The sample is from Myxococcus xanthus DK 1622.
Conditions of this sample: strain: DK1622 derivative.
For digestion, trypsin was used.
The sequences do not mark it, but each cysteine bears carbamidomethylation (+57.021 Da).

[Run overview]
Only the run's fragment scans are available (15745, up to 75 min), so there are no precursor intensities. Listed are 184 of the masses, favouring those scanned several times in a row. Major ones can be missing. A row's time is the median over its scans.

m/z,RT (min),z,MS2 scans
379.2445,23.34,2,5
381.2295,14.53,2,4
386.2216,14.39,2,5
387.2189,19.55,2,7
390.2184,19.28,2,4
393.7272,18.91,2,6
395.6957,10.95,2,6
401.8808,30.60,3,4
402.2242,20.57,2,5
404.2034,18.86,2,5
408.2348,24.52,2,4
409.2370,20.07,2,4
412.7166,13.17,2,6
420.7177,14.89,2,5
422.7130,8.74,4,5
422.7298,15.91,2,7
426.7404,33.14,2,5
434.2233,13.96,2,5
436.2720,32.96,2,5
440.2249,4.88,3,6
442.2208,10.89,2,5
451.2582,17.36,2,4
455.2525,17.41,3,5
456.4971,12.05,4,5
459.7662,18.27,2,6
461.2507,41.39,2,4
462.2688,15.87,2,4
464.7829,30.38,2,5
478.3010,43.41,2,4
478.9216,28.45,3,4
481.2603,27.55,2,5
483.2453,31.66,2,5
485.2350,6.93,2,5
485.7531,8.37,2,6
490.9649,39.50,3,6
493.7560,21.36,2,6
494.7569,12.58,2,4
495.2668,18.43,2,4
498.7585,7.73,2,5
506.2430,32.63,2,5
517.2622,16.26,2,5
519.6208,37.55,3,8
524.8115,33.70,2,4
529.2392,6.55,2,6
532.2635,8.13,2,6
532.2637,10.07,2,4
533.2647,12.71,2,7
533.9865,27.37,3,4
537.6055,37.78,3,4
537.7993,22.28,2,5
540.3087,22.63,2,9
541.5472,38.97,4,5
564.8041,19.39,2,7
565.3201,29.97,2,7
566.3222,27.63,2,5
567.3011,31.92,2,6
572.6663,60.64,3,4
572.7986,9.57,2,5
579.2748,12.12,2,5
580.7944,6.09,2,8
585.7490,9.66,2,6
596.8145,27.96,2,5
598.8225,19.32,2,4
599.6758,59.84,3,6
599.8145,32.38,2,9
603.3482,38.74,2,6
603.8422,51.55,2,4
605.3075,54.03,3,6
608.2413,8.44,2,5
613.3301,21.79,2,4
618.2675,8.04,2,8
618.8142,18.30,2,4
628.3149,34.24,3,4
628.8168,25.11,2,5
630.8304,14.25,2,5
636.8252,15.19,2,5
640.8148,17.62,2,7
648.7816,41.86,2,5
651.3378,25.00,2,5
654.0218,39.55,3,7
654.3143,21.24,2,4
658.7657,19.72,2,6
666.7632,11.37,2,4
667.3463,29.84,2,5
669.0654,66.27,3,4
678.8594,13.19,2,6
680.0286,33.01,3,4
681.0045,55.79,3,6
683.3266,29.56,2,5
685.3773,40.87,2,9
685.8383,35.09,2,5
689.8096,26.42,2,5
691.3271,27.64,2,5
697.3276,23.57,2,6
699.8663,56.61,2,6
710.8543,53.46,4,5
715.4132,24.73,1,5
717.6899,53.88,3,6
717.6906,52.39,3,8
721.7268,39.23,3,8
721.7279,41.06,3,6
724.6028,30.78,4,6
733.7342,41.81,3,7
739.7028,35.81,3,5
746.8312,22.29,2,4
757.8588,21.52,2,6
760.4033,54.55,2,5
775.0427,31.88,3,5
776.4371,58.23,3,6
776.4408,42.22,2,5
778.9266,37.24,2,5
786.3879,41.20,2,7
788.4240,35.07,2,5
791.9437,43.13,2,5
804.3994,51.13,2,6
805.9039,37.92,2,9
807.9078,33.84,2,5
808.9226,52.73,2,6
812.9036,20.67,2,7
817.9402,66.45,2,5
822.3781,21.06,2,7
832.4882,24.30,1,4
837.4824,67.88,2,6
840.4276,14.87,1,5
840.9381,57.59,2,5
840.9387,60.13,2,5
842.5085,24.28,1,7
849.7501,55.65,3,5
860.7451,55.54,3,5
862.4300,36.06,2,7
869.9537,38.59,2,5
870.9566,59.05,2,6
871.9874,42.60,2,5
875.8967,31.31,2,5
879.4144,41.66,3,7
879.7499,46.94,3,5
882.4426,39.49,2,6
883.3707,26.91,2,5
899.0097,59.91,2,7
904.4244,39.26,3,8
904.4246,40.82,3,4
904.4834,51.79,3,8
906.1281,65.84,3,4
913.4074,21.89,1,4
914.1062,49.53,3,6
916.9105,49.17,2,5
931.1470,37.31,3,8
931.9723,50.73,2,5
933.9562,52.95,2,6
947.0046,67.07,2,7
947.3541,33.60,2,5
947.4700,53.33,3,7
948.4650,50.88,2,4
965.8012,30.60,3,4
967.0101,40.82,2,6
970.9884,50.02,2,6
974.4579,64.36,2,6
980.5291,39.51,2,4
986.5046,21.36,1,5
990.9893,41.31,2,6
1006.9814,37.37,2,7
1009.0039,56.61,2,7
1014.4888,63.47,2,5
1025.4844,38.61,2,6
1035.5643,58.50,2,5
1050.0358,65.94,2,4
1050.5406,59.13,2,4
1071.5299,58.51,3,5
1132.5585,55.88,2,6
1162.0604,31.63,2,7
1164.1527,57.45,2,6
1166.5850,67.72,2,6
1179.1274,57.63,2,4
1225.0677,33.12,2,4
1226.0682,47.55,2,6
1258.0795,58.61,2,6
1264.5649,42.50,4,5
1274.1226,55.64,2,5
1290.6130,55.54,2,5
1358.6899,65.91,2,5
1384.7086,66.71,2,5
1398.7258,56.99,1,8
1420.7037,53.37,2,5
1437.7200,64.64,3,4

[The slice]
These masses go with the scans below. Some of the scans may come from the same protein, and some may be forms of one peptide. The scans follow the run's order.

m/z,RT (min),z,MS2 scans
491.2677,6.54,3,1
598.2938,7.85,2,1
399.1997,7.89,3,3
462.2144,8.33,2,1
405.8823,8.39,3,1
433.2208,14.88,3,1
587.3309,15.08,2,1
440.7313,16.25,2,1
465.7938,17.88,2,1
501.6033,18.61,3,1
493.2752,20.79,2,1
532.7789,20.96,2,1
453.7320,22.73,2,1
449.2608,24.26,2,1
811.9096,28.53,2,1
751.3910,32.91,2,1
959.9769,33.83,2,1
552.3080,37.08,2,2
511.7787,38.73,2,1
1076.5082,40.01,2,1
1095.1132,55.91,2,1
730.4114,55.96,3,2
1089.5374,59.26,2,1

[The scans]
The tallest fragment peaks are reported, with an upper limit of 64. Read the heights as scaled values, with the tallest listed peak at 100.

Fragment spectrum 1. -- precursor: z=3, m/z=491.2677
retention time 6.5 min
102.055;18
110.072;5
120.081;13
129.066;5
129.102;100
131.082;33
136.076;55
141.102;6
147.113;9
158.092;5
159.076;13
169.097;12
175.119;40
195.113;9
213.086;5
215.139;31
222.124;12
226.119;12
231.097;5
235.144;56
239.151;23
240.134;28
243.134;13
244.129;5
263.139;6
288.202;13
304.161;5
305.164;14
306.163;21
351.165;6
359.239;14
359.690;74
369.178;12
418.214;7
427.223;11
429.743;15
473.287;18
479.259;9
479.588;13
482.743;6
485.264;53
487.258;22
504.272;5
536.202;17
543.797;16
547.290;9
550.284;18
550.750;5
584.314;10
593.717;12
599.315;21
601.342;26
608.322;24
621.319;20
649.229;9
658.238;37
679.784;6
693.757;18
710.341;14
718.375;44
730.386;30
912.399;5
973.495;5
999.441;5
Possible identities:
  QKEIDKEQNALR (almost certain, 99%)
From: Outer membrane protein, OmpH family (MXAN_4727, Q1D384)
Fragment ions: {"175.119": "y(1)", "288.202": "y(2)", "359.239": "y(3)", "473.287": "y(4)", "601.342": "y(5)", "730.386": "y(6)", "429.743": "y(7)(2+)", "973.495": "y(8)", "487.258": "y(8)(2+)", "543.797": "y(9)(2+)", "608.322": "y(10)(2+)", "158.092": "y(1)-NH3", "584.314": "y(5)-NH3", "599.315": "y(10)-H2O(2+)", "239.151": "b(2)-H2O", "240.134": "b(2)-NH3", "120.081": "b(2)-H2O(2+)", "369.178": "b(3)-NH3", "427.223": "b(7)-H2O(2+)", "485.264": "parent-H2O(3+)", "102.055": "imm(E)"}

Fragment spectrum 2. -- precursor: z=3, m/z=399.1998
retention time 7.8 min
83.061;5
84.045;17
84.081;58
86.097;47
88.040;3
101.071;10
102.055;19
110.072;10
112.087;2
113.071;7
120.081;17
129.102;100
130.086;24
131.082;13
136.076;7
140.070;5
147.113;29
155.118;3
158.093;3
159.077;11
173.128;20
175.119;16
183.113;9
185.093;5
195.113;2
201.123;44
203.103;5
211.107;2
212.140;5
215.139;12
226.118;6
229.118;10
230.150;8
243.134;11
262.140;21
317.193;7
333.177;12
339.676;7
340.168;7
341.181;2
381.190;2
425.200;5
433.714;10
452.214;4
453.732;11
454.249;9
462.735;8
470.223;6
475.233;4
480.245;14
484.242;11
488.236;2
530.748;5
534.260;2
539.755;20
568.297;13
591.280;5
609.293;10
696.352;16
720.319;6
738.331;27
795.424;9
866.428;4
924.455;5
Possible identities:
  VETKEEFADK (almost certain, 99%)
From: Uncharacterized protein (MXAN_1263, Q1DCV3)
Fragment ions: {"147.113": "y(1)", "262.140": "y(2)", "333.177": "y(3)", "480.245": "y(4)", "609.293": "y(5)", "738.331": "y(6)", "866.428": "y(7)", "433.714": "y(7)(2+)", "484.242": "y(8)(2+)", "229.118": "b(2)", "129.102": "y(1)-H2O", "130.086": "y(1)-NH3", "591.280": "y(5)-H2O", "720.319": "y(6)-H2O", "425.200": "y(7)-NH3(2+)", "475.233": "y(8)-H2O(2+)", "539.755": "y(9)-H2O(2+)", "211.107": "b(2)-H2O", "201.123": "a(2)", "488.236": "internal ETKE", "534.260": "internal KEEF", "84.045": "imm(E-H2O)", "84.081": "imm(K-NH3)", "88.040": "imm(D)", "102.055": "imm(E)", "120.081": "imm(F)"}

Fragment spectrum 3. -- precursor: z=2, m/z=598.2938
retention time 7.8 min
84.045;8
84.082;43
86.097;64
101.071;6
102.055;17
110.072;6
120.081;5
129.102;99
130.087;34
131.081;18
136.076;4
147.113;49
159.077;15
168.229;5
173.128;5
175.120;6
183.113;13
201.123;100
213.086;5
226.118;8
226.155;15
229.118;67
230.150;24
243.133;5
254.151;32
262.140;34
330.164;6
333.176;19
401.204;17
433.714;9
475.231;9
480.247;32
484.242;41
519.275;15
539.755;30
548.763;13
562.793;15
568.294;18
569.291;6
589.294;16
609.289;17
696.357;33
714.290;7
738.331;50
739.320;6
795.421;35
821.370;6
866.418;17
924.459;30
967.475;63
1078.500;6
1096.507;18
The same neutral mass as scan 2, in a different charge state and at about the same time. The peaks in common include that scan's y(2), y(3), y(4), y(5), y(6), y(7), y(7)(2+) and y(8)(2+).
Possible identities:
  VETKEEFADK (almost certain, 99%)
From: Uncharacterized protein (MXAN_1263, Q1DCV3)
Fragment ions: {"147.113": "y(1)", "262.140": "y(2)", "333.176": "y(3)", "480.247": "y(4)", "609.289": "y(5)", "738.331": "y(6)", "866.418": "y(7)", "433.714": "y(7)(2+)", "967.475": "y(8)", "484.242": "y(8)(2+)", "1096.507": "y(9)", "548.763": "y(9)(2+)", "229.118": "b(2)", "330.164": "b(3)", "129.102": "y(1)-H2O", "130.087": "y(1)-NH3", "475.231": "y(8)-H2O(2+)", "1078.500": "y(9)-H2O", "539.755": "y(9)-H2O(2+)", "569.291": "b(5)-H2O", "201.123": "a(2)", "589.294": "parent-H2O(2+)", "230.150": "internal TK", "84.045": "imm(E-H2O)", "84.082": "imm(K-NH3)", "102.055": "imm(E)", "120.081": "imm(F)"}

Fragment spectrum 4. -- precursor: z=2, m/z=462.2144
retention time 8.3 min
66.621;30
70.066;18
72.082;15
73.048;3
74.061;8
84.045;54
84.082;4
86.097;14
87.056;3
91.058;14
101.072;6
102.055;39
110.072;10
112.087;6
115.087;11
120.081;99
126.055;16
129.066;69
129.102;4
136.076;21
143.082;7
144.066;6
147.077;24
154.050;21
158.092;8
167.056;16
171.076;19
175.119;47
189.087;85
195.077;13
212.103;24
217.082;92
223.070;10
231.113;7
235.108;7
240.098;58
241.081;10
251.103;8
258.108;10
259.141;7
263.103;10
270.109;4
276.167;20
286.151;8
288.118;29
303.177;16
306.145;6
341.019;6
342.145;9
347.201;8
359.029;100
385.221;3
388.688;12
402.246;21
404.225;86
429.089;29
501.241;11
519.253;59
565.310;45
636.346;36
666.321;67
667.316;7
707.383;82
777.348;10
Possible identities:
  EQFDGATR (almost certain, 99%)
From: Uncharacterized protein (MXAN_1263, Q1DCV3)
Fragment ions: {"175.119": "y(1)", "276.167": "y(2)", "347.201": "y(3)", "404.225": "y(4)", "519.253": "y(5)", "666.321": "y(6)", "258.108": "b(2)", "158.092": "y(1)-NH3", "259.141": "y(2)-NH3", "501.241": "y(5)-H2O", "777.348": "y(7)-NH3", "388.688": "y(7)-H2O(2+)", "240.098": "b(2)-H2O", "241.081": "b(2)-NH3", "102.055": "a(1)", "74.061": "imm(T)", "84.045": "imm(E-H2O)", "101.072": "imm(Q)", "112.087": "imm(R-NH3)", "120.081": "imm(F)"}

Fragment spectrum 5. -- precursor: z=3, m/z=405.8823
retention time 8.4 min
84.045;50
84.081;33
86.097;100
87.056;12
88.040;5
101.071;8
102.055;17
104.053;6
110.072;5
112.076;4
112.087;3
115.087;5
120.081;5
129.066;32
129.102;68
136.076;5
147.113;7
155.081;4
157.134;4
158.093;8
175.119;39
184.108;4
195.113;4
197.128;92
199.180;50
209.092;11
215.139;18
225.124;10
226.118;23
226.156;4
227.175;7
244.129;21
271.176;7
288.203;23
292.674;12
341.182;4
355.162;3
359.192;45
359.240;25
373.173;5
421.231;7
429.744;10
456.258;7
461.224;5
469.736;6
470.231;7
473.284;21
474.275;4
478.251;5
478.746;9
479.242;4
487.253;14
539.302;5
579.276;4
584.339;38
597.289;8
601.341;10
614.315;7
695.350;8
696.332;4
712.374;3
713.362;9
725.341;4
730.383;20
Relative to scan 1, the neutral mass is about 256.16 Da lighter. Recurring here: scan 1's y(1), y(2), y(3), y(4), y(5), y(6), y(7)(2+) and y(8)(2+).
Possible identities:
  EIDKEQNALR (almost certain, 99%)
From: Outer membrane protein, OmpH family (MXAN_4727, Q1D384)
Fragment ions: {"175.119": "y(1)", "288.203": "y(2)", "359.240": "y(3)", "473.284": "y(4)", "601.341": "y(5)", "730.383": "y(6)", "429.744": "y(7)(2+)", "487.253": "y(8)(2+)", "158.093": "y(1)-NH3", "271.176": "y(2)-NH3", "456.258": "y(4)-NH3", "712.374": "y(6)-H2O", "713.362": "y(6)-NH3", "421.231": "y(7)-NH3(2+)", "478.251": "y(8)-H2O(2+)", "478.746": "y(8)-NH3(2+)", "225.124": "b(2)-H2O", "597.289": "b(5)-H2O", "725.341": "b(6)-H2O", "102.055": "a(1)", "215.139": "a(2)", "355.162": "internal DKE-H2O", "373.173": "internal DKE", "84.045": "imm(E-H2O)", "84.081": "imm(K-NH3)", "86.097": "imm(L/I)", "87.056": "imm(N)", "88.040": "imm(D)", "101.071": "imm(Q)", "112.087": "imm(R-NH3)"}

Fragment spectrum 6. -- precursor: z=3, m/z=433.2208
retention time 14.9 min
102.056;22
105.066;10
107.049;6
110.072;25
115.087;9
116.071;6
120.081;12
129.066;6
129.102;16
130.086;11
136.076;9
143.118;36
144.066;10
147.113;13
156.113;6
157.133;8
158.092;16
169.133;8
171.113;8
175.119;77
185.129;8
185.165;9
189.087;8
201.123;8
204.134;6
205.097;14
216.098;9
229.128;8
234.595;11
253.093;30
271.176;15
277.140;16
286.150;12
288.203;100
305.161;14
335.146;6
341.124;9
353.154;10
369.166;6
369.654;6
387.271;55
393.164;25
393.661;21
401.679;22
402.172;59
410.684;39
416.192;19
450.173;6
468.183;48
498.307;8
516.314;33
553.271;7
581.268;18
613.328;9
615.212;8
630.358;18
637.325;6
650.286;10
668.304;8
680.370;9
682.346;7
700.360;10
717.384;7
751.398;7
Possible identities:
  SQHDISNEVIR (almost certain, 99%)
From: Outer membrane protein, OmpH family (MXAN_4727, Q1D384)
Fragment ions: {"175.119": "y(1)", "288.203": "y(2)", "387.271": "y(3)", "516.314": "y(4)", "630.358": "y(5)", "717.384": "y(6)", "216.098": "b(2)", "353.154": "b(3)", "468.183": "b(4)", "234.595": "b(4)(2+)", "581.268": "b(5)", "668.304": "b(6)", "158.092": "y(1)-NH3", "271.176": "y(2)-NH3", "498.307": "y(4)-H2O", "613.328": "y(5)-NH3", "700.360": "y(6)-NH3", "335.146": "b(3)-H2O", "450.173": "b(4)-H2O", "650.286": "b(6)-H2O", "553.271": "b(10)-H2O(2+)", "201.123": "internal IS", "253.093": "internal HD", "102.056": "imm(E)", "110.072": "imm(H)"}

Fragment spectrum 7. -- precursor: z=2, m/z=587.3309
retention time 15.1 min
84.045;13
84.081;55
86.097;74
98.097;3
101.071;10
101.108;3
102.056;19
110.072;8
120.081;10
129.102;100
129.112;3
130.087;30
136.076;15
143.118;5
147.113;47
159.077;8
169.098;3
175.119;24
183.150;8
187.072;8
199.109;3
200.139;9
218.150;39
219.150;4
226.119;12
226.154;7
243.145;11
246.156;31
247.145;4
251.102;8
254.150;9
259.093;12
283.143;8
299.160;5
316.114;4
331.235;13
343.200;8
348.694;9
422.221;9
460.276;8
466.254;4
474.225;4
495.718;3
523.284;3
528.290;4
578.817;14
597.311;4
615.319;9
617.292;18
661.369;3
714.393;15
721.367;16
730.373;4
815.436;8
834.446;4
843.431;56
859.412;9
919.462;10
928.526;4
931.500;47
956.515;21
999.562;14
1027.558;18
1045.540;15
Possible identities:
  RANSVSVELAK (almost certain, 99%)
From: Methyl accepting chemotaxis protein (mcp, Q1D8X3)
Fragment ions: {"147.113": "y(1)", "218.150": "y(2)", "331.235": "y(3)", "460.276": "y(4)", "528.290": "b(5)", "615.319": "b(6)", "714.393": "b(7)", "843.431": "b(8)", "422.221": "b(8)(2+)", "956.515": "b(9)", "1027.558": "b(10)", "129.102": "y(1)-H2O", "130.087": "y(1)-NH3", "200.139": "y(2)-H2O", "999.562": "y(10)-H2O", "597.311": "b(6)-H2O", "299.160": "b(6)-H2O(2+)", "348.694": "b(7)-H2O(2+)", "129.112": "a(1)", "815.436": "a(8)", "928.526": "a(9)", "578.817": "parent-NH3(2+)", "84.045": "imm(E-H2O)", "84.081": "imm(K-NH3)", "86.097": "imm(L/I)", "101.108": "imm(K)", "102.056": "imm(E)"}

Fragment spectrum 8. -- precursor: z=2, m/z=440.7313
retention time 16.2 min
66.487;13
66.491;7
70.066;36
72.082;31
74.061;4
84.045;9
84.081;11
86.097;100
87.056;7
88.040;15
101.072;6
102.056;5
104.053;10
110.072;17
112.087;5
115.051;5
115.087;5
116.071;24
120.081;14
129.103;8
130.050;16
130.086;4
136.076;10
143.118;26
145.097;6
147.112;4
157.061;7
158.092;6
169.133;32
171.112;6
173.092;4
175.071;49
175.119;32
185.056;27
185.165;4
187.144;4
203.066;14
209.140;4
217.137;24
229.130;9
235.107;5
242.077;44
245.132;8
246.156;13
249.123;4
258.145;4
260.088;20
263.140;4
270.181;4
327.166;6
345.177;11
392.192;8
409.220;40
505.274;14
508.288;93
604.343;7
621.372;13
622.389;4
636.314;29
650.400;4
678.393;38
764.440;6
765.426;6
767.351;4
Possible identities:
  DSGIVYAR (almost certain, 99%)
From: Outer membrane protein, OmpH family (MXAN_4727, Q1D384)
Fragment ions: {"175.119": "y(1)", "246.156": "y(2)", "409.220": "y(3)", "508.288": "y(4)", "621.372": "y(5)", "678.393": "y(6)", "765.426": "y(7)", "203.066": "b(2)", "260.088": "b(3)", "158.092": "y(1)-NH3", "229.130": "y(2)-NH3", "392.192": "y(3)-NH3", "604.343": "y(5)-NH3", "185.056": "b(2)-H2O", "242.077": "b(3)-H2O", "88.040": "a(1)", "175.071": "a(2)", "143.118": "internal GI-CO", "171.112": "internal GI", "235.107": "internal YA", "258.145": "internal SGI", "263.140": "internal VY", "270.181": "internal GIV", "72.082": "imm(V)", "86.097": "imm(L/I)", "112.087": "imm(R-NH3)", "136.076": "imm(Y)"}

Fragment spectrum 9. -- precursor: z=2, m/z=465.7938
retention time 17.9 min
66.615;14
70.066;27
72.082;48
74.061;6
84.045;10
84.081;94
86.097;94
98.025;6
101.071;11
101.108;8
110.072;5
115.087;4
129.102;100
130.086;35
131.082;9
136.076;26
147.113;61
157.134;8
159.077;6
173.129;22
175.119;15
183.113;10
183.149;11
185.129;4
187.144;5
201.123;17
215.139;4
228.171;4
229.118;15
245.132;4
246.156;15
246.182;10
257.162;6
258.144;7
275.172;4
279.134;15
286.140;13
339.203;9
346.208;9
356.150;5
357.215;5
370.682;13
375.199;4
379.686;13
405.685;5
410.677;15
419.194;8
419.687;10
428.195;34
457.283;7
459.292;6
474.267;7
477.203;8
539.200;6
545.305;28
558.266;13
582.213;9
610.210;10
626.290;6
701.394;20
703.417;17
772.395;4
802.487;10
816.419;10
Possible identities:
  KVMLLAQK (almost certain, 99%)
From: Outer membrane protein, OmpH family (MXAN_4727, Q1D384)
Fragment ions: {"147.113": "y(1)", "275.172": "y(2)", "346.208": "y(3)", "459.292": "y(4)", "703.417": "y(6)", "802.487": "y(7)", "228.171": "b(2)", "129.102": "y(1)-H2O", "130.086": "y(1)-NH3", "257.162": "y(2)-H2O", "258.144": "y(2)-NH3", "101.108": "a(1)", "457.283": "parent-NH3(2+)", "72.082": "imm(V)", "84.045": "imm(Q-NH3)", "84.081": "imm(K-NH3)", "86.097": "imm(L/I)", "101.071": "imm(Q)"}

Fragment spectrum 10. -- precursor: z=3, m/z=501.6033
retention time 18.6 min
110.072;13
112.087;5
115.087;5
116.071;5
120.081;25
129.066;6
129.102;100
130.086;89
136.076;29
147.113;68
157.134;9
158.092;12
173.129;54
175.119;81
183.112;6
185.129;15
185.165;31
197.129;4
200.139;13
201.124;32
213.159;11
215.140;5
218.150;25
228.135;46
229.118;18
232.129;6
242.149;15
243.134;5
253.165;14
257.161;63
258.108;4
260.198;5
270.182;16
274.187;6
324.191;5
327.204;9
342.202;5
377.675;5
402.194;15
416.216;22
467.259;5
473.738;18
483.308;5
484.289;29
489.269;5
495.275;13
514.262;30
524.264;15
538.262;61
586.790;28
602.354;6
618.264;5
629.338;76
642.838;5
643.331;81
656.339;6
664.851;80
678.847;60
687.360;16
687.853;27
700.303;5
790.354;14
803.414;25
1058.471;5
Possible identities:
  LREDFEREPLAK (almost certain, 99%)
From: Uncharacterized protein (MXAN_4011, Q1D582)
Fragment ions: {"147.113": "y(1)", "218.150": "y(2)", "495.275": "y(8)(2+)", "514.262": "b(4)", "473.738": "b(7)(2+)", "538.262": "b(8)(2+)", "586.790": "b(9)(2+)", "643.331": "b(10)(2+)", "678.847": "b(11)(2+)", "129.102": "y(1)-H2O", "130.086": "y(1)-NH3", "200.139": "y(2)-H2O", "201.124": "y(2)-NH3", "253.165": "b(2)-NH3", "112.087": "imm(R-NH3)", "120.081": "imm(F)"}

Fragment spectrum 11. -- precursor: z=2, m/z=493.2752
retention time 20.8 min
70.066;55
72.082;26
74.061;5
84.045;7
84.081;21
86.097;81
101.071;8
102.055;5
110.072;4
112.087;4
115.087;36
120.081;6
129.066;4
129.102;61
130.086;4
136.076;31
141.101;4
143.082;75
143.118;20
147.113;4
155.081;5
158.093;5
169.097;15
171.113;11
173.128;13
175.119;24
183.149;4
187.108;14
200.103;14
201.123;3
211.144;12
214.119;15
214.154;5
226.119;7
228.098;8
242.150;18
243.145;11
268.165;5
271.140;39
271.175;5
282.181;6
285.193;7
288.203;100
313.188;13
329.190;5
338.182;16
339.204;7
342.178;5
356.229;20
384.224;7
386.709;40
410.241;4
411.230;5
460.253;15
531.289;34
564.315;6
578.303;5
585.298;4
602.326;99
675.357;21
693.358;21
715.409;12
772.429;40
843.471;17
Possible identities:
  AAAGIAAGDLR (almost certain, 99%)
From: Methyl accepting chemotaxis protein (mcp, Q1D8X3)
Fragment ions: {"175.119": "y(1)", "288.203": "y(2)", "460.253": "y(4)", "531.289": "y(5)", "602.326": "y(6)", "715.409": "y(7)", "772.429": "y(8)", "843.471": "y(9)", "143.082": "b(2)", "214.119": "b(3)", "271.140": "b(4)", "384.224": "b(5)", "158.093": "y(1)-NH3", "271.175": "y(2)-NH3", "585.298": "y(6)-NH3", "115.087": "a(2)", "243.145": "a(4)", "356.229": "a(5)", "101.071": "internal AG-CO", "129.066": "internal AG", "143.118": "internal GI-CO", "171.113": "internal GI", "200.103": "internal AAG", "242.150": "internal AGI", "313.188": "internal AAGI", "86.097": "imm(L/I)", "112.087": "imm(R-NH3)"}

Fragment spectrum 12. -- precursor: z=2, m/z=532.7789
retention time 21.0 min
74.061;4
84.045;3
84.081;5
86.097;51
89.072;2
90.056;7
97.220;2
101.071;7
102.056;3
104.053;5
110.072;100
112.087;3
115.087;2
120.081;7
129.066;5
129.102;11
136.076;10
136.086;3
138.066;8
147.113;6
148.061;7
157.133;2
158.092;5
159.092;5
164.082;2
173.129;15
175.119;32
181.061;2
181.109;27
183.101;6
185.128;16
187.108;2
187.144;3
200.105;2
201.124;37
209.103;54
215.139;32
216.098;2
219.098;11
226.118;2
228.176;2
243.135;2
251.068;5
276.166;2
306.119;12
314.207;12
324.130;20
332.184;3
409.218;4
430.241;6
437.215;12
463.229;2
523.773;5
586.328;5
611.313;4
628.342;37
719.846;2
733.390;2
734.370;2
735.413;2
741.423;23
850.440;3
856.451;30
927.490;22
Possible identities:
  HADLPGLADR (almost certain, 99%)
From: Phosphatase, Ppx/GppA family (MXAN_6322, Q1CYS6)
Fragment ions: {"175.119": "y(1)", "628.342": "y(6)", "741.423": "y(7)", "856.451": "y(8)", "927.490": "y(9)", "209.103": "b(2)", "324.130": "b(3)", "437.215": "b(4)", "158.092": "y(1)-NH3", "611.313": "y(6)-NH3", "306.119": "b(3)-H2O", "181.109": "a(2)", "409.218": "a(4)", "523.773": "parent-H2O(2+)", "157.133": "internal LA-CO", "185.128": "internal LA", "86.097": "imm(L/I)", "110.072": "imm(H)", "112.087": "imm(R-NH3)"}

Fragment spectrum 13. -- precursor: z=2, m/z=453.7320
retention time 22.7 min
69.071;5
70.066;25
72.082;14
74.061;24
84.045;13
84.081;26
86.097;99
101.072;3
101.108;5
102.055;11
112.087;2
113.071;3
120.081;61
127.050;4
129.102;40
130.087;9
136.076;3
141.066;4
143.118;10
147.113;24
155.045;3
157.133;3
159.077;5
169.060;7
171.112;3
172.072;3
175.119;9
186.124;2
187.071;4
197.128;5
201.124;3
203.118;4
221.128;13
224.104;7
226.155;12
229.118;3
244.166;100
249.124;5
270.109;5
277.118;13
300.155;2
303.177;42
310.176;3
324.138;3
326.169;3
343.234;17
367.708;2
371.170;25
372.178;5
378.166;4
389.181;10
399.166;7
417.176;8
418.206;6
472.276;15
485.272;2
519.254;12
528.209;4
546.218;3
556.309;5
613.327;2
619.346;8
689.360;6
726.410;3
Possible identities:
  EGTFEVPK (almost certain, 99%)
From: Late embryogenesis abundant-like protein (MXAN_6829, Q1CXC7)
Fragment ions: {"147.113": "y(1)", "244.166": "y(2)", "343.234": "y(3)", "472.276": "y(4)", "619.346": "y(5)", "310.176": "y(5)(2+)", "187.071": "b(2)", "129.102": "y(1)-H2O", "130.087": "y(1)-NH3", "226.155": "y(2)-H2O", "169.060": "b(2)-H2O", "270.109": "b(3)-H2O", "417.176": "b(4)-H2O", "546.218": "b(5)-H2O", "102.055": "a(1)", "159.077": "a(2)", "197.128": "internal VP", "201.124": "internal EV-CO", "221.128": "internal TF-CO", "229.118": "internal EV", "249.124": "internal TF", "277.118": "internal FE", "326.169": "internal EVP", "378.166": "internal TFE", "70.066": "imm(P)", "72.082": "imm(V)", "74.061": "imm(T)", "84.045": "imm(E-H2O)", "84.081": "imm(K-NH3)", "101.108": "imm(K)", "120.081": "imm(F)"}

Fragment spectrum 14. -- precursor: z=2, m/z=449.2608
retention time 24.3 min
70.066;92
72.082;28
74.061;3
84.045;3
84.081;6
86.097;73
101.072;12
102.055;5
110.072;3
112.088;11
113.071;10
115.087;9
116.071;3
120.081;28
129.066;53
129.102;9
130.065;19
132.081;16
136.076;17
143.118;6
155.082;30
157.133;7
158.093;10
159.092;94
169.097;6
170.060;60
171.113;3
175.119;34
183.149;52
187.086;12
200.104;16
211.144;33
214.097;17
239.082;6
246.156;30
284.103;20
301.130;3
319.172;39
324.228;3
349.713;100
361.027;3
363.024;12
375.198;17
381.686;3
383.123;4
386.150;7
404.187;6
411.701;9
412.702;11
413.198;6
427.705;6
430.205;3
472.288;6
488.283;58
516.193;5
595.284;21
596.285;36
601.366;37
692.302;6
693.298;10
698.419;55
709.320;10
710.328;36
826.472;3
Possible identities:
  AGAPLLEAR (almost certain, 99%)
From: Uncharacterized protein (MXAN_4011, Q1D582)
Fragment ions: {"175.119": "y(1)", "246.156": "y(2)", "375.198": "y(3)", "488.283": "y(4)", "601.366": "y(5)", "698.419": "y(6)", "349.713": "y(6)(2+)", "826.472": "y(8)", "129.066": "b(2)", "200.104": "b(3)", "158.093": "y(1)-NH3", "101.072": "a(2)", "169.097": "internal AP", "183.149": "internal PL-CO", "211.144": "internal PL", "324.228": "internal PLL", "70.066": "imm(P)", "84.045": "imm(E-H2O)", "86.097": "imm(L/I)", "102.055": "imm(E)", "112.088": "imm(R-NH3)"}

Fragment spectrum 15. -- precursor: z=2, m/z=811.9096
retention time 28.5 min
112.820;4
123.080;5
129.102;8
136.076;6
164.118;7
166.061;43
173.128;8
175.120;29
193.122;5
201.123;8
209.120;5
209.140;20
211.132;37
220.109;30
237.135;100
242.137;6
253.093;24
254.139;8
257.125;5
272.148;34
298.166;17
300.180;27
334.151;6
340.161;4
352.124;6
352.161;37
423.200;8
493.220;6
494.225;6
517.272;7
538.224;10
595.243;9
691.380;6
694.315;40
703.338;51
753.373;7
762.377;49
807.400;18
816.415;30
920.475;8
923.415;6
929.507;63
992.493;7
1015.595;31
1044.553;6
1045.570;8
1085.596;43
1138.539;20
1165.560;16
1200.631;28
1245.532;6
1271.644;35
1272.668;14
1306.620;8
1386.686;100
Possible identities:
  VHDADGVLLGEAAAER (almost certain, 99%)
From: Methyl accepting chemotaxis protein (mcp, Q1D8X3)
Fragment ions: {"175.120": "y(1)", "517.272": "y(5)", "703.338": "y(7)", "816.415": "y(8)", "929.507": "y(9)", "1085.596": "y(11)", "1200.631": "y(12)", "1271.644": "y(13)", "1386.686": "y(14)", "762.377": "y(15)(2+)", "237.135": "b(2)", "352.161": "b(3)", "423.200": "b(4)", "538.224": "b(5)", "595.243": "b(6)", "694.315": "b(7)", "807.400": "b(8)", "920.475": "b(9)", "753.373": "y(15)-H2O(2+)", "334.151": "b(3)-H2O", "209.140": "a(2)", "253.093": "internal HD"}

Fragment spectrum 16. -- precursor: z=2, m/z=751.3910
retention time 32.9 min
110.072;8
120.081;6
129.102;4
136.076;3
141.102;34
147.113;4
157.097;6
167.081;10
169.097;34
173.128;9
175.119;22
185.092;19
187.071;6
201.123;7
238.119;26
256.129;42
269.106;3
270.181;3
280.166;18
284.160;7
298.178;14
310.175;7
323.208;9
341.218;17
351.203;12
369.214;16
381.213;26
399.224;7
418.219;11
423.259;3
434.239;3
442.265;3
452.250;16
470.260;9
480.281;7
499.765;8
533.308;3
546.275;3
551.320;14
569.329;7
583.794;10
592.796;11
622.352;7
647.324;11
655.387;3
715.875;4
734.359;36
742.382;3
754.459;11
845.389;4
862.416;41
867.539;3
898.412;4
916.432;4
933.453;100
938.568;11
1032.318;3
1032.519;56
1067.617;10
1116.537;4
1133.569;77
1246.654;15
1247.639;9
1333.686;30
Possible identities:
  APSLTVAQSTQGWR (almost certain, 99%)
From: Uncharacterized protein (MXAN_4011, Q1D582)
Fragment ions: {"175.119": "y(1)", "418.219": "y(3)", "546.275": "y(4)", "647.324": "y(5)", "734.359": "y(6)", "862.416": "y(7)", "933.453": "y(8)", "1032.519": "y(9)", "1133.569": "y(10)", "1246.654": "y(11)", "1333.686": "y(12)", "715.875": "y(13)(2+)", "169.097": "b(2)", "256.129": "b(3)", "369.214": "b(4)", "470.260": "b(5)", "569.329": "b(6)", "845.389": "y(7)-NH3", "916.432": "y(8)-NH3", "1116.537": "y(10)-NH3", "238.119": "b(3)-H2O", "351.203": "b(4)-H2O", "452.250": "b(5)-H2O", "551.320": "b(6)-H2O", "622.352": "b(7)-H2O", "141.102": "a(2)", "341.218": "a(4)", "442.265": "a(5)", "742.382": "parent-H2O(2+)", "157.097": "internal PS-CO", "167.081": "internal PS-H2O", "173.128": "internal SL-CO", "185.092": "internal PS", "201.123": "internal SL", "280.166": "internal PSL-H2O", "298.178": "internal PSL", "399.224": "internal PSLT"}

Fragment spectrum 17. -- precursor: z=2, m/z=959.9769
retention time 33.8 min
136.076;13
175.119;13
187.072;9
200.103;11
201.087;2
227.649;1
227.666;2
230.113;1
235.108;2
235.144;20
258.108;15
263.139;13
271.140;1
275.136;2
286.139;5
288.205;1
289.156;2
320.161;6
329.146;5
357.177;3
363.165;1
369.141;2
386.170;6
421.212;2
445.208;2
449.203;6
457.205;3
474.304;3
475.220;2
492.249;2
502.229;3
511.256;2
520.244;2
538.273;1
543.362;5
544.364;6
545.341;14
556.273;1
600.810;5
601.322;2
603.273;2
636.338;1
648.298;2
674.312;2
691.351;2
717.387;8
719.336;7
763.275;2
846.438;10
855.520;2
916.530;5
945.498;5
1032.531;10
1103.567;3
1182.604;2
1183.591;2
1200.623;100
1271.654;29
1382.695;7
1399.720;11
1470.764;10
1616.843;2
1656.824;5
Possible identities:
  YVGEAQAPASVEGDASVLR (almost certain, 99%)
From: Methyl accepting chemotaxis protein (mcp, Q1D8X3)
Fragment ions: {"175.119": "y(1)", "288.205": "y(2)", "474.304": "y(4)", "545.341": "y(5)", "717.387": "y(7)", "846.438": "y(8)", "945.498": "y(9)", "1032.531": "y(10)", "1103.567": "y(11)", "1200.623": "y(12)", "600.810": "y(12)(2+)", "1271.654": "y(13)", "636.338": "y(13)(2+)", "1399.720": "y(14)", "1470.764": "y(15)", "1656.824": "y(17)", "263.139": "b(2)", "320.161": "b(3)", "449.203": "b(4)", "520.244": "b(5)", "648.298": "b(6)", "719.336": "b(7)", "1182.604": "y(12)-H2O", "1183.591": "y(12)-NH3", "1382.695": "y(14)-NH3", "691.351": "y(14)-H2O(2+)", "502.229": "b(5)-H2O", "235.144": "a(2)", "421.212": "a(4)", "492.249": "a(5)", "187.072": "internal GE", "200.103": "internal AQ", "201.087": "internal EA", "258.108": "internal GEA", "271.140": "internal AQA", "286.139": "internal VGE", "329.146": "internal EAQ", "357.177": "internal VGEA", "386.170": "internal GEAQ", "136.076": "imm(Y)"}

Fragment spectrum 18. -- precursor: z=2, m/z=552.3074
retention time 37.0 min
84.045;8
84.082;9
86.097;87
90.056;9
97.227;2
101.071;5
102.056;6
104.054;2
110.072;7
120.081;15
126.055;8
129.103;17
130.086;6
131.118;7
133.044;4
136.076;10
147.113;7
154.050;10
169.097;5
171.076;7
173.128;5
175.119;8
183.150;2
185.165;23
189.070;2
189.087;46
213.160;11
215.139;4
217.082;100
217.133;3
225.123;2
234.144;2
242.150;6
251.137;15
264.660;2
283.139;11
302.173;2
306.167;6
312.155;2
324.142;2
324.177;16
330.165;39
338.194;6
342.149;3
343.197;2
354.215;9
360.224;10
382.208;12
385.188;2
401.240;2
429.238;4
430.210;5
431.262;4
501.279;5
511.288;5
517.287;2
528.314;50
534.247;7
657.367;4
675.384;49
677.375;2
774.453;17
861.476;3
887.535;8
Possible identities:
  SELVFPANVK (almost certain, 99%)
From: Late embryogenesis abundant-like protein (MXAN_6829, Q1CXC7)
Fragment ions: {"147.113": "y(1)", "360.224": "y(3)", "431.262": "y(4)", "528.314": "y(5)", "264.660": "y(5)(2+)", "675.384": "y(6)", "338.194": "y(6)(2+)", "774.453": "y(7)", "887.535": "y(8)", "217.082": "b(2)", "330.165": "b(3)", "429.238": "b(4)", "129.103": "y(1)-H2O", "130.086": "y(1)-NH3", "343.197": "y(3)-NH3", "511.288": "y(5)-NH3", "312.155": "b(3)-H2O", "189.087": "a(2)", "302.173": "a(3)", "401.240": "a(4)", "169.097": "internal PA", "185.165": "internal LV-CO", "213.160": "internal LV", "283.139": "internal PAN", "382.208": "internal PANV", "430.210": "internal FPAN", "84.045": "imm(E-H2O)", "84.082": "imm(K-NH3)", "86.097": "imm(L/I)", "102.056": "imm(E)", "120.081": "imm(F)"}

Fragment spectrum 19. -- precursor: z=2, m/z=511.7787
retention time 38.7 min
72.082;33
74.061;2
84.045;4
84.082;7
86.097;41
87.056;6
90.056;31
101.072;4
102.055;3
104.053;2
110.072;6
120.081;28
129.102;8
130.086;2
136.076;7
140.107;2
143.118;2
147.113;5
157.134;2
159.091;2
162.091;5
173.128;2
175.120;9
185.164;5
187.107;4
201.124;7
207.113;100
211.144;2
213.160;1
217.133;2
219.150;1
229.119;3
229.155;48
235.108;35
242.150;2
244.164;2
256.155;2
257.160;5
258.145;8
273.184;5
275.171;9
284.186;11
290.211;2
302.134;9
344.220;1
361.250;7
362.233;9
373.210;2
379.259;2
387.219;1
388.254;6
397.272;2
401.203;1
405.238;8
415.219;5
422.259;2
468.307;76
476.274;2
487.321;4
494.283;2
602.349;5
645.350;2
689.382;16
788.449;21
Possible identities:
  SFVSDVLQK (almost certain, 99%)
From: Phosphatase, Ppx/GppA family (MXAN_6322, Q1CYS6)
Fragment ions: {"147.113": "y(1)", "275.171": "y(2)", "388.254": "y(3)", "487.321": "y(4)", "244.164": "y(4)(2+)", "602.349": "y(5)", "689.382": "y(6)", "788.449": "y(7)", "235.108": "b(2)", "129.102": "y(1)-H2O", "130.086": "y(1)-NH3", "257.160": "y(2)-H2O", "258.145": "y(2)-NH3", "207.113": "a(2)", "185.164": "internal VL-CO", "187.107": "internal VS", "213.160": "internal VL", "242.150": "internal LQ", "302.134": "internal VSD", "401.203": "internal VSDV", "415.219": "internal SDVL", "72.082": "imm(V)", "84.045": "imm(Q-NH3)", "84.082": "imm(K-NH3)", "86.097": "imm(L/I)", "101.072": "imm(Q)", "120.081": "imm(F)"}

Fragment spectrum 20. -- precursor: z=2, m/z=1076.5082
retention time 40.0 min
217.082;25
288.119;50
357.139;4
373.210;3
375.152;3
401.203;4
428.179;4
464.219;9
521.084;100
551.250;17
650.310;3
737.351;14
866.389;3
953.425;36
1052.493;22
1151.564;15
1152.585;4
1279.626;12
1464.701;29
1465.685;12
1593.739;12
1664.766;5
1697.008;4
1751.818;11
Possible identities:
  SEALSAEGQQVVSESVSGMEK (almost certain, 99%)
From: Methyl accepting chemotaxis protein (mcp, Q1D8X3)
Fragment ions: {"464.219": "y(4)", "551.250": "y(5)", "737.351": "y(7)", "866.389": "y(8)", "953.425": "y(9)", "1052.493": "y(10)", "1151.564": "y(11)", "1279.626": "y(12)", "1464.701": "y(14)", "1593.739": "y(15)", "1664.766": "y(16)", "1751.818": "y(17)", "217.082": "b(2)", "288.119": "b(3)", "401.203": "b(4)", "373.210": "a(4)"}

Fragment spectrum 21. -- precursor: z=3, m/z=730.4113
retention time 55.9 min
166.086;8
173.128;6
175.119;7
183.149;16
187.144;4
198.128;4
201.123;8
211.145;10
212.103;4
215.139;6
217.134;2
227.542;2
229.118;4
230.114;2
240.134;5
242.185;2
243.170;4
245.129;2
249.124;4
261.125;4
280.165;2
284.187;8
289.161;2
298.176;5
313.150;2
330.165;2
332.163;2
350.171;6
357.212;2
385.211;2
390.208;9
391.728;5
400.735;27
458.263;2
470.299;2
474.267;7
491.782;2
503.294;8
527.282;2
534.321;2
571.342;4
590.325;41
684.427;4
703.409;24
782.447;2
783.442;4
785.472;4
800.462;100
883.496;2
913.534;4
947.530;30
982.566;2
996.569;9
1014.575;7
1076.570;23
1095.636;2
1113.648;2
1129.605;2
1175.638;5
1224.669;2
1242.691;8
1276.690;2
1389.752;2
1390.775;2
Possible identities:
  IKDITLTGATVEFPLSITNR (almost certain, 99%)
From: Late embryogenesis abundant-like protein (MXAN_6829, Q1CXC7)
Fragment ions: {"175.119": "y(1)", "289.161": "y(2)", "390.208": "y(3)", "503.294": "y(4)", "590.325": "y(5)", "703.409": "y(6)", "800.462": "y(7)", "400.735": "y(7)(2+)", "947.530": "y(8)", "474.267": "y(8)(2+)", "1076.570": "y(9)", "1175.638": "y(10)", "1276.690": "y(11)", "242.185": "b(2)", "357.212": "b(3)", "470.299": "b(4)", "571.342": "b(5)", "684.427": "b(6)", "785.472": "b(7)", "913.534": "b(9)", "1014.575": "b(10)", "1113.648": "b(11)", "1242.691": "b(12)", "1389.752": "b(13)", "782.447": "y(7)-H2O", "783.442": "y(7)-NH3", "391.728": "y(7)-H2O(2+)", "996.569": "b(10)-H2O", "1095.636": "b(11)-H2O", "1224.669": "b(12)-H2O", "173.128": "internal TV-CO", "183.149": "internal PL-CO", "187.144": "internal IT-CO", "201.123": "internal TV", "211.145": "internal PL", "212.103": "internal TGA-H2O", "215.139": "internal IT", "217.134": "internal FP-CO", "229.118": "internal DI", "230.114": "internal TGA", "245.129": "internal FP", "280.165": "internal PLS-H2O", "298.176": "internal PLS", "330.165": "internal DIT", "458.263": "internal KDIT"}

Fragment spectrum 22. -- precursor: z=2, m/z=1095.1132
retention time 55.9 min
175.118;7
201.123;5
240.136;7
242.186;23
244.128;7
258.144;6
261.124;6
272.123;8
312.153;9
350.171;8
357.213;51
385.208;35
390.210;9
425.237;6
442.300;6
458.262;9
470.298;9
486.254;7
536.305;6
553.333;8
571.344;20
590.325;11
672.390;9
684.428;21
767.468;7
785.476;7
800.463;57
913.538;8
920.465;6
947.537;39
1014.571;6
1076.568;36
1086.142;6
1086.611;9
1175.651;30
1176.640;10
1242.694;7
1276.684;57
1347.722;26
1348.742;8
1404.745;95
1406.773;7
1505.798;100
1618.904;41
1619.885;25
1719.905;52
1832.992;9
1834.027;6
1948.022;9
The same neutral mass as scan 21, in a different charge state and at about the same time. Shared peaks include scan 21's y(1), y(3), y(5), y(7), y(8), y(9), y(10) and y(11).
Possible identities:
  IKDITLTGATVEFPLSITNR (almost certain, 99%)
From: Late embryogenesis abundant-like protein (MXAN_6829, Q1CXC7)
Fragment ions: {"175.118": "y(1)", "390.210": "y(3)", "590.325": "y(5)", "800.463": "y(7)", "947.537": "y(8)", "1076.568": "y(9)", "1175.651": "y(10)", "1276.684": "y(11)", "1347.722": "y(12)", "1404.745": "y(13)", "1505.798": "y(14)", "1719.905": "y(16)", "1832.992": "y(17)", "1948.022": "y(18)", "242.186": "b(2)", "357.213": "b(3)", "470.298": "b(4)", "571.344": "b(5)", "684.428": "b(6)", "785.476": "b(7)", "913.538": "b(9)", "1014.571": "b(10)", "1242.694": "b(12)", "553.333": "b(5)-H2O", "767.468": "b(7)-H2O", "442.300": "a(4)", "1086.611": "parent-NH3(2+)", "201.123": "internal TV", "244.128": "internal KD", "458.262": "internal KDIT"}

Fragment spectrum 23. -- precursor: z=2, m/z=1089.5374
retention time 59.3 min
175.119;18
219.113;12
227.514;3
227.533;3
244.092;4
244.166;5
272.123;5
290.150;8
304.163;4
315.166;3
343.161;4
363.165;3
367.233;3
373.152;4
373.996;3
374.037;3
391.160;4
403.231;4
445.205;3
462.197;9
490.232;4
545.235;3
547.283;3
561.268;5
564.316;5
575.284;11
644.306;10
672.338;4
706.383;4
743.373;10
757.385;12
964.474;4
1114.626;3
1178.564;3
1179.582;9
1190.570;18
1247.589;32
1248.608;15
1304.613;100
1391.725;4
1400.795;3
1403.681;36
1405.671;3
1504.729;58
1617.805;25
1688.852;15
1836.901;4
Possible identities:
  VGDAFALTVGGPEEEAAFLER (almost certain, 99%)
From: Uncharacterized protein (MXAN_4011, Q1D582)
Fragment ions: {"175.119": "y(1)", "304.163": "y(2)", "564.316": "y(4)", "706.383": "y(6)", "964.474": "y(8)", "1190.570": "y(10)", "1247.589": "y(11)", "1304.613": "y(12)", "1403.681": "y(13)", "1504.729": "y(14)", "1617.805": "y(15)", "1688.852": "y(16)", "272.123": "b(3)", "343.161": "b(4)", "490.232": "b(5)", "561.268": "b(6)", "547.283": "y(4)-NH3", "757.385": "b(8)-H2O", "315.166": "a(4)", "219.113": "internal AF", "244.092": "internal GDA", "290.150": "internal AFA", "391.160": "internal GDAF"}

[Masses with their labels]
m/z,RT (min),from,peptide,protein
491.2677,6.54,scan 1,QKEIDKEQNALR,"Outer membrane protein, OmpH family (Q1D384)"
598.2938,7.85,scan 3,VETKEEFADK,Uncharacterized protein (Q1DCV3)
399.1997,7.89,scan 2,VETKEEFADK,Uncharacterized protein (Q1DCV3)
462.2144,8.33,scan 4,EQFDGATR,Uncharacterized protein (Q1DCV3)
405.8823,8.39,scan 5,EIDKEQNALR,"Outer membrane protein, OmpH family (Q1D384)"
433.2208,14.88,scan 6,SQHDISNEVIR,"Outer membrane protein, OmpH family (Q1D384)"
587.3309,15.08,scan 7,RANSVSVELAK,mcp
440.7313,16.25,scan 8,DSGIVYAR,"Outer membrane protein, OmpH family (Q1D384)"
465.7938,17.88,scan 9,KVMLLAQK,"Outer membrane protein, OmpH family (Q1D384)"
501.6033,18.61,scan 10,LREDFEREPLAK,Uncharacterized protein (Q1D582)
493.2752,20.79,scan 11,AAAGIAAGDLR,mcp
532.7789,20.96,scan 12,HADLPGLADR,"Phosphatase, Ppx/GppA family (Q1CYS6)"
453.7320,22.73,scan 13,EGTFEVPK,Late embryogenesis abundant-like protein (Q1CXC7)
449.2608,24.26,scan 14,AGAPLLEAR,Uncharacterized protein (Q1D582)
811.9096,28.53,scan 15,VHDADGVLLGEAAAER,mcp
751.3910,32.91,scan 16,APSLTVAQSTQGWR,Uncharacterized protein (Q1D582)
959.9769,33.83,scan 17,YVGEAQAPASVEGDASVLR,mcp
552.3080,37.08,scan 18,SELVFPANVK,Late embryogenesis abundant-like protein (Q1CXC7)
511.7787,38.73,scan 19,SFVSDVLQK,"Phosphatase, Ppx/GppA family (Q1CYS6)"
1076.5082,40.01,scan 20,SEALSAEGQQVVSESVSGMEK,mcp
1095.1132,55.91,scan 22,IKDITLTGATVEFPLSITNR,Late embryogenesis abundant-like protein (Q1CXC7)
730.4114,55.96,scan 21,IKDITLTGATVEFPLSITNR,Late embryogenesis abundant-like protein (Q1CXC7)
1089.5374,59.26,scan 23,VGDAFALTVGGPEEEAAFLER,Uncharacterized protein (Q1D582)

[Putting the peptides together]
- Scans 1, 5, 6, 8 and 9: 5 peptides of Outer membrane protein, OmpH family (MXAN_4727, Q1D384). These scans cover residues 62-73, 101-108 and 152-170 of its 187 residues.
- Scans 2, 3 and 4: 2 peptides of Uncharacterized protein (MXAN_1263, Q1DCV3). These scans cover residues 201-218 of its 272 residues.
- Scans 7, 11, 15, 17 and 20: 5 peptides of Methyl accepting chemotaxis protein (mcp, Q1D8X3). These scans cover residues 63-73, 107-141, 221-231 and 326-346 of its 538 residues.
- Scans 10, 14, 16 and 23: 4 peptides of Uncharacterized protein (MXAN_4011, Q1D582). These scans cover residues 61-81, 97-119 and 165-176 of its 222 residues.
- Scans 12 and 19: 2 peptides of Phosphatase, Ppx/GppA family (MXAN_6322, Q1CYS6). These scans cover residues 189-197 and 385-394 of its 505 residues.
- Scans 13, 18, 21 and 22: 3 peptides of Late embryogenesis abundant-like protein (MXAN_6829, Q1CXC7). These scans cover residues 78-87, 128-135 and 146-165 of its 256 residues.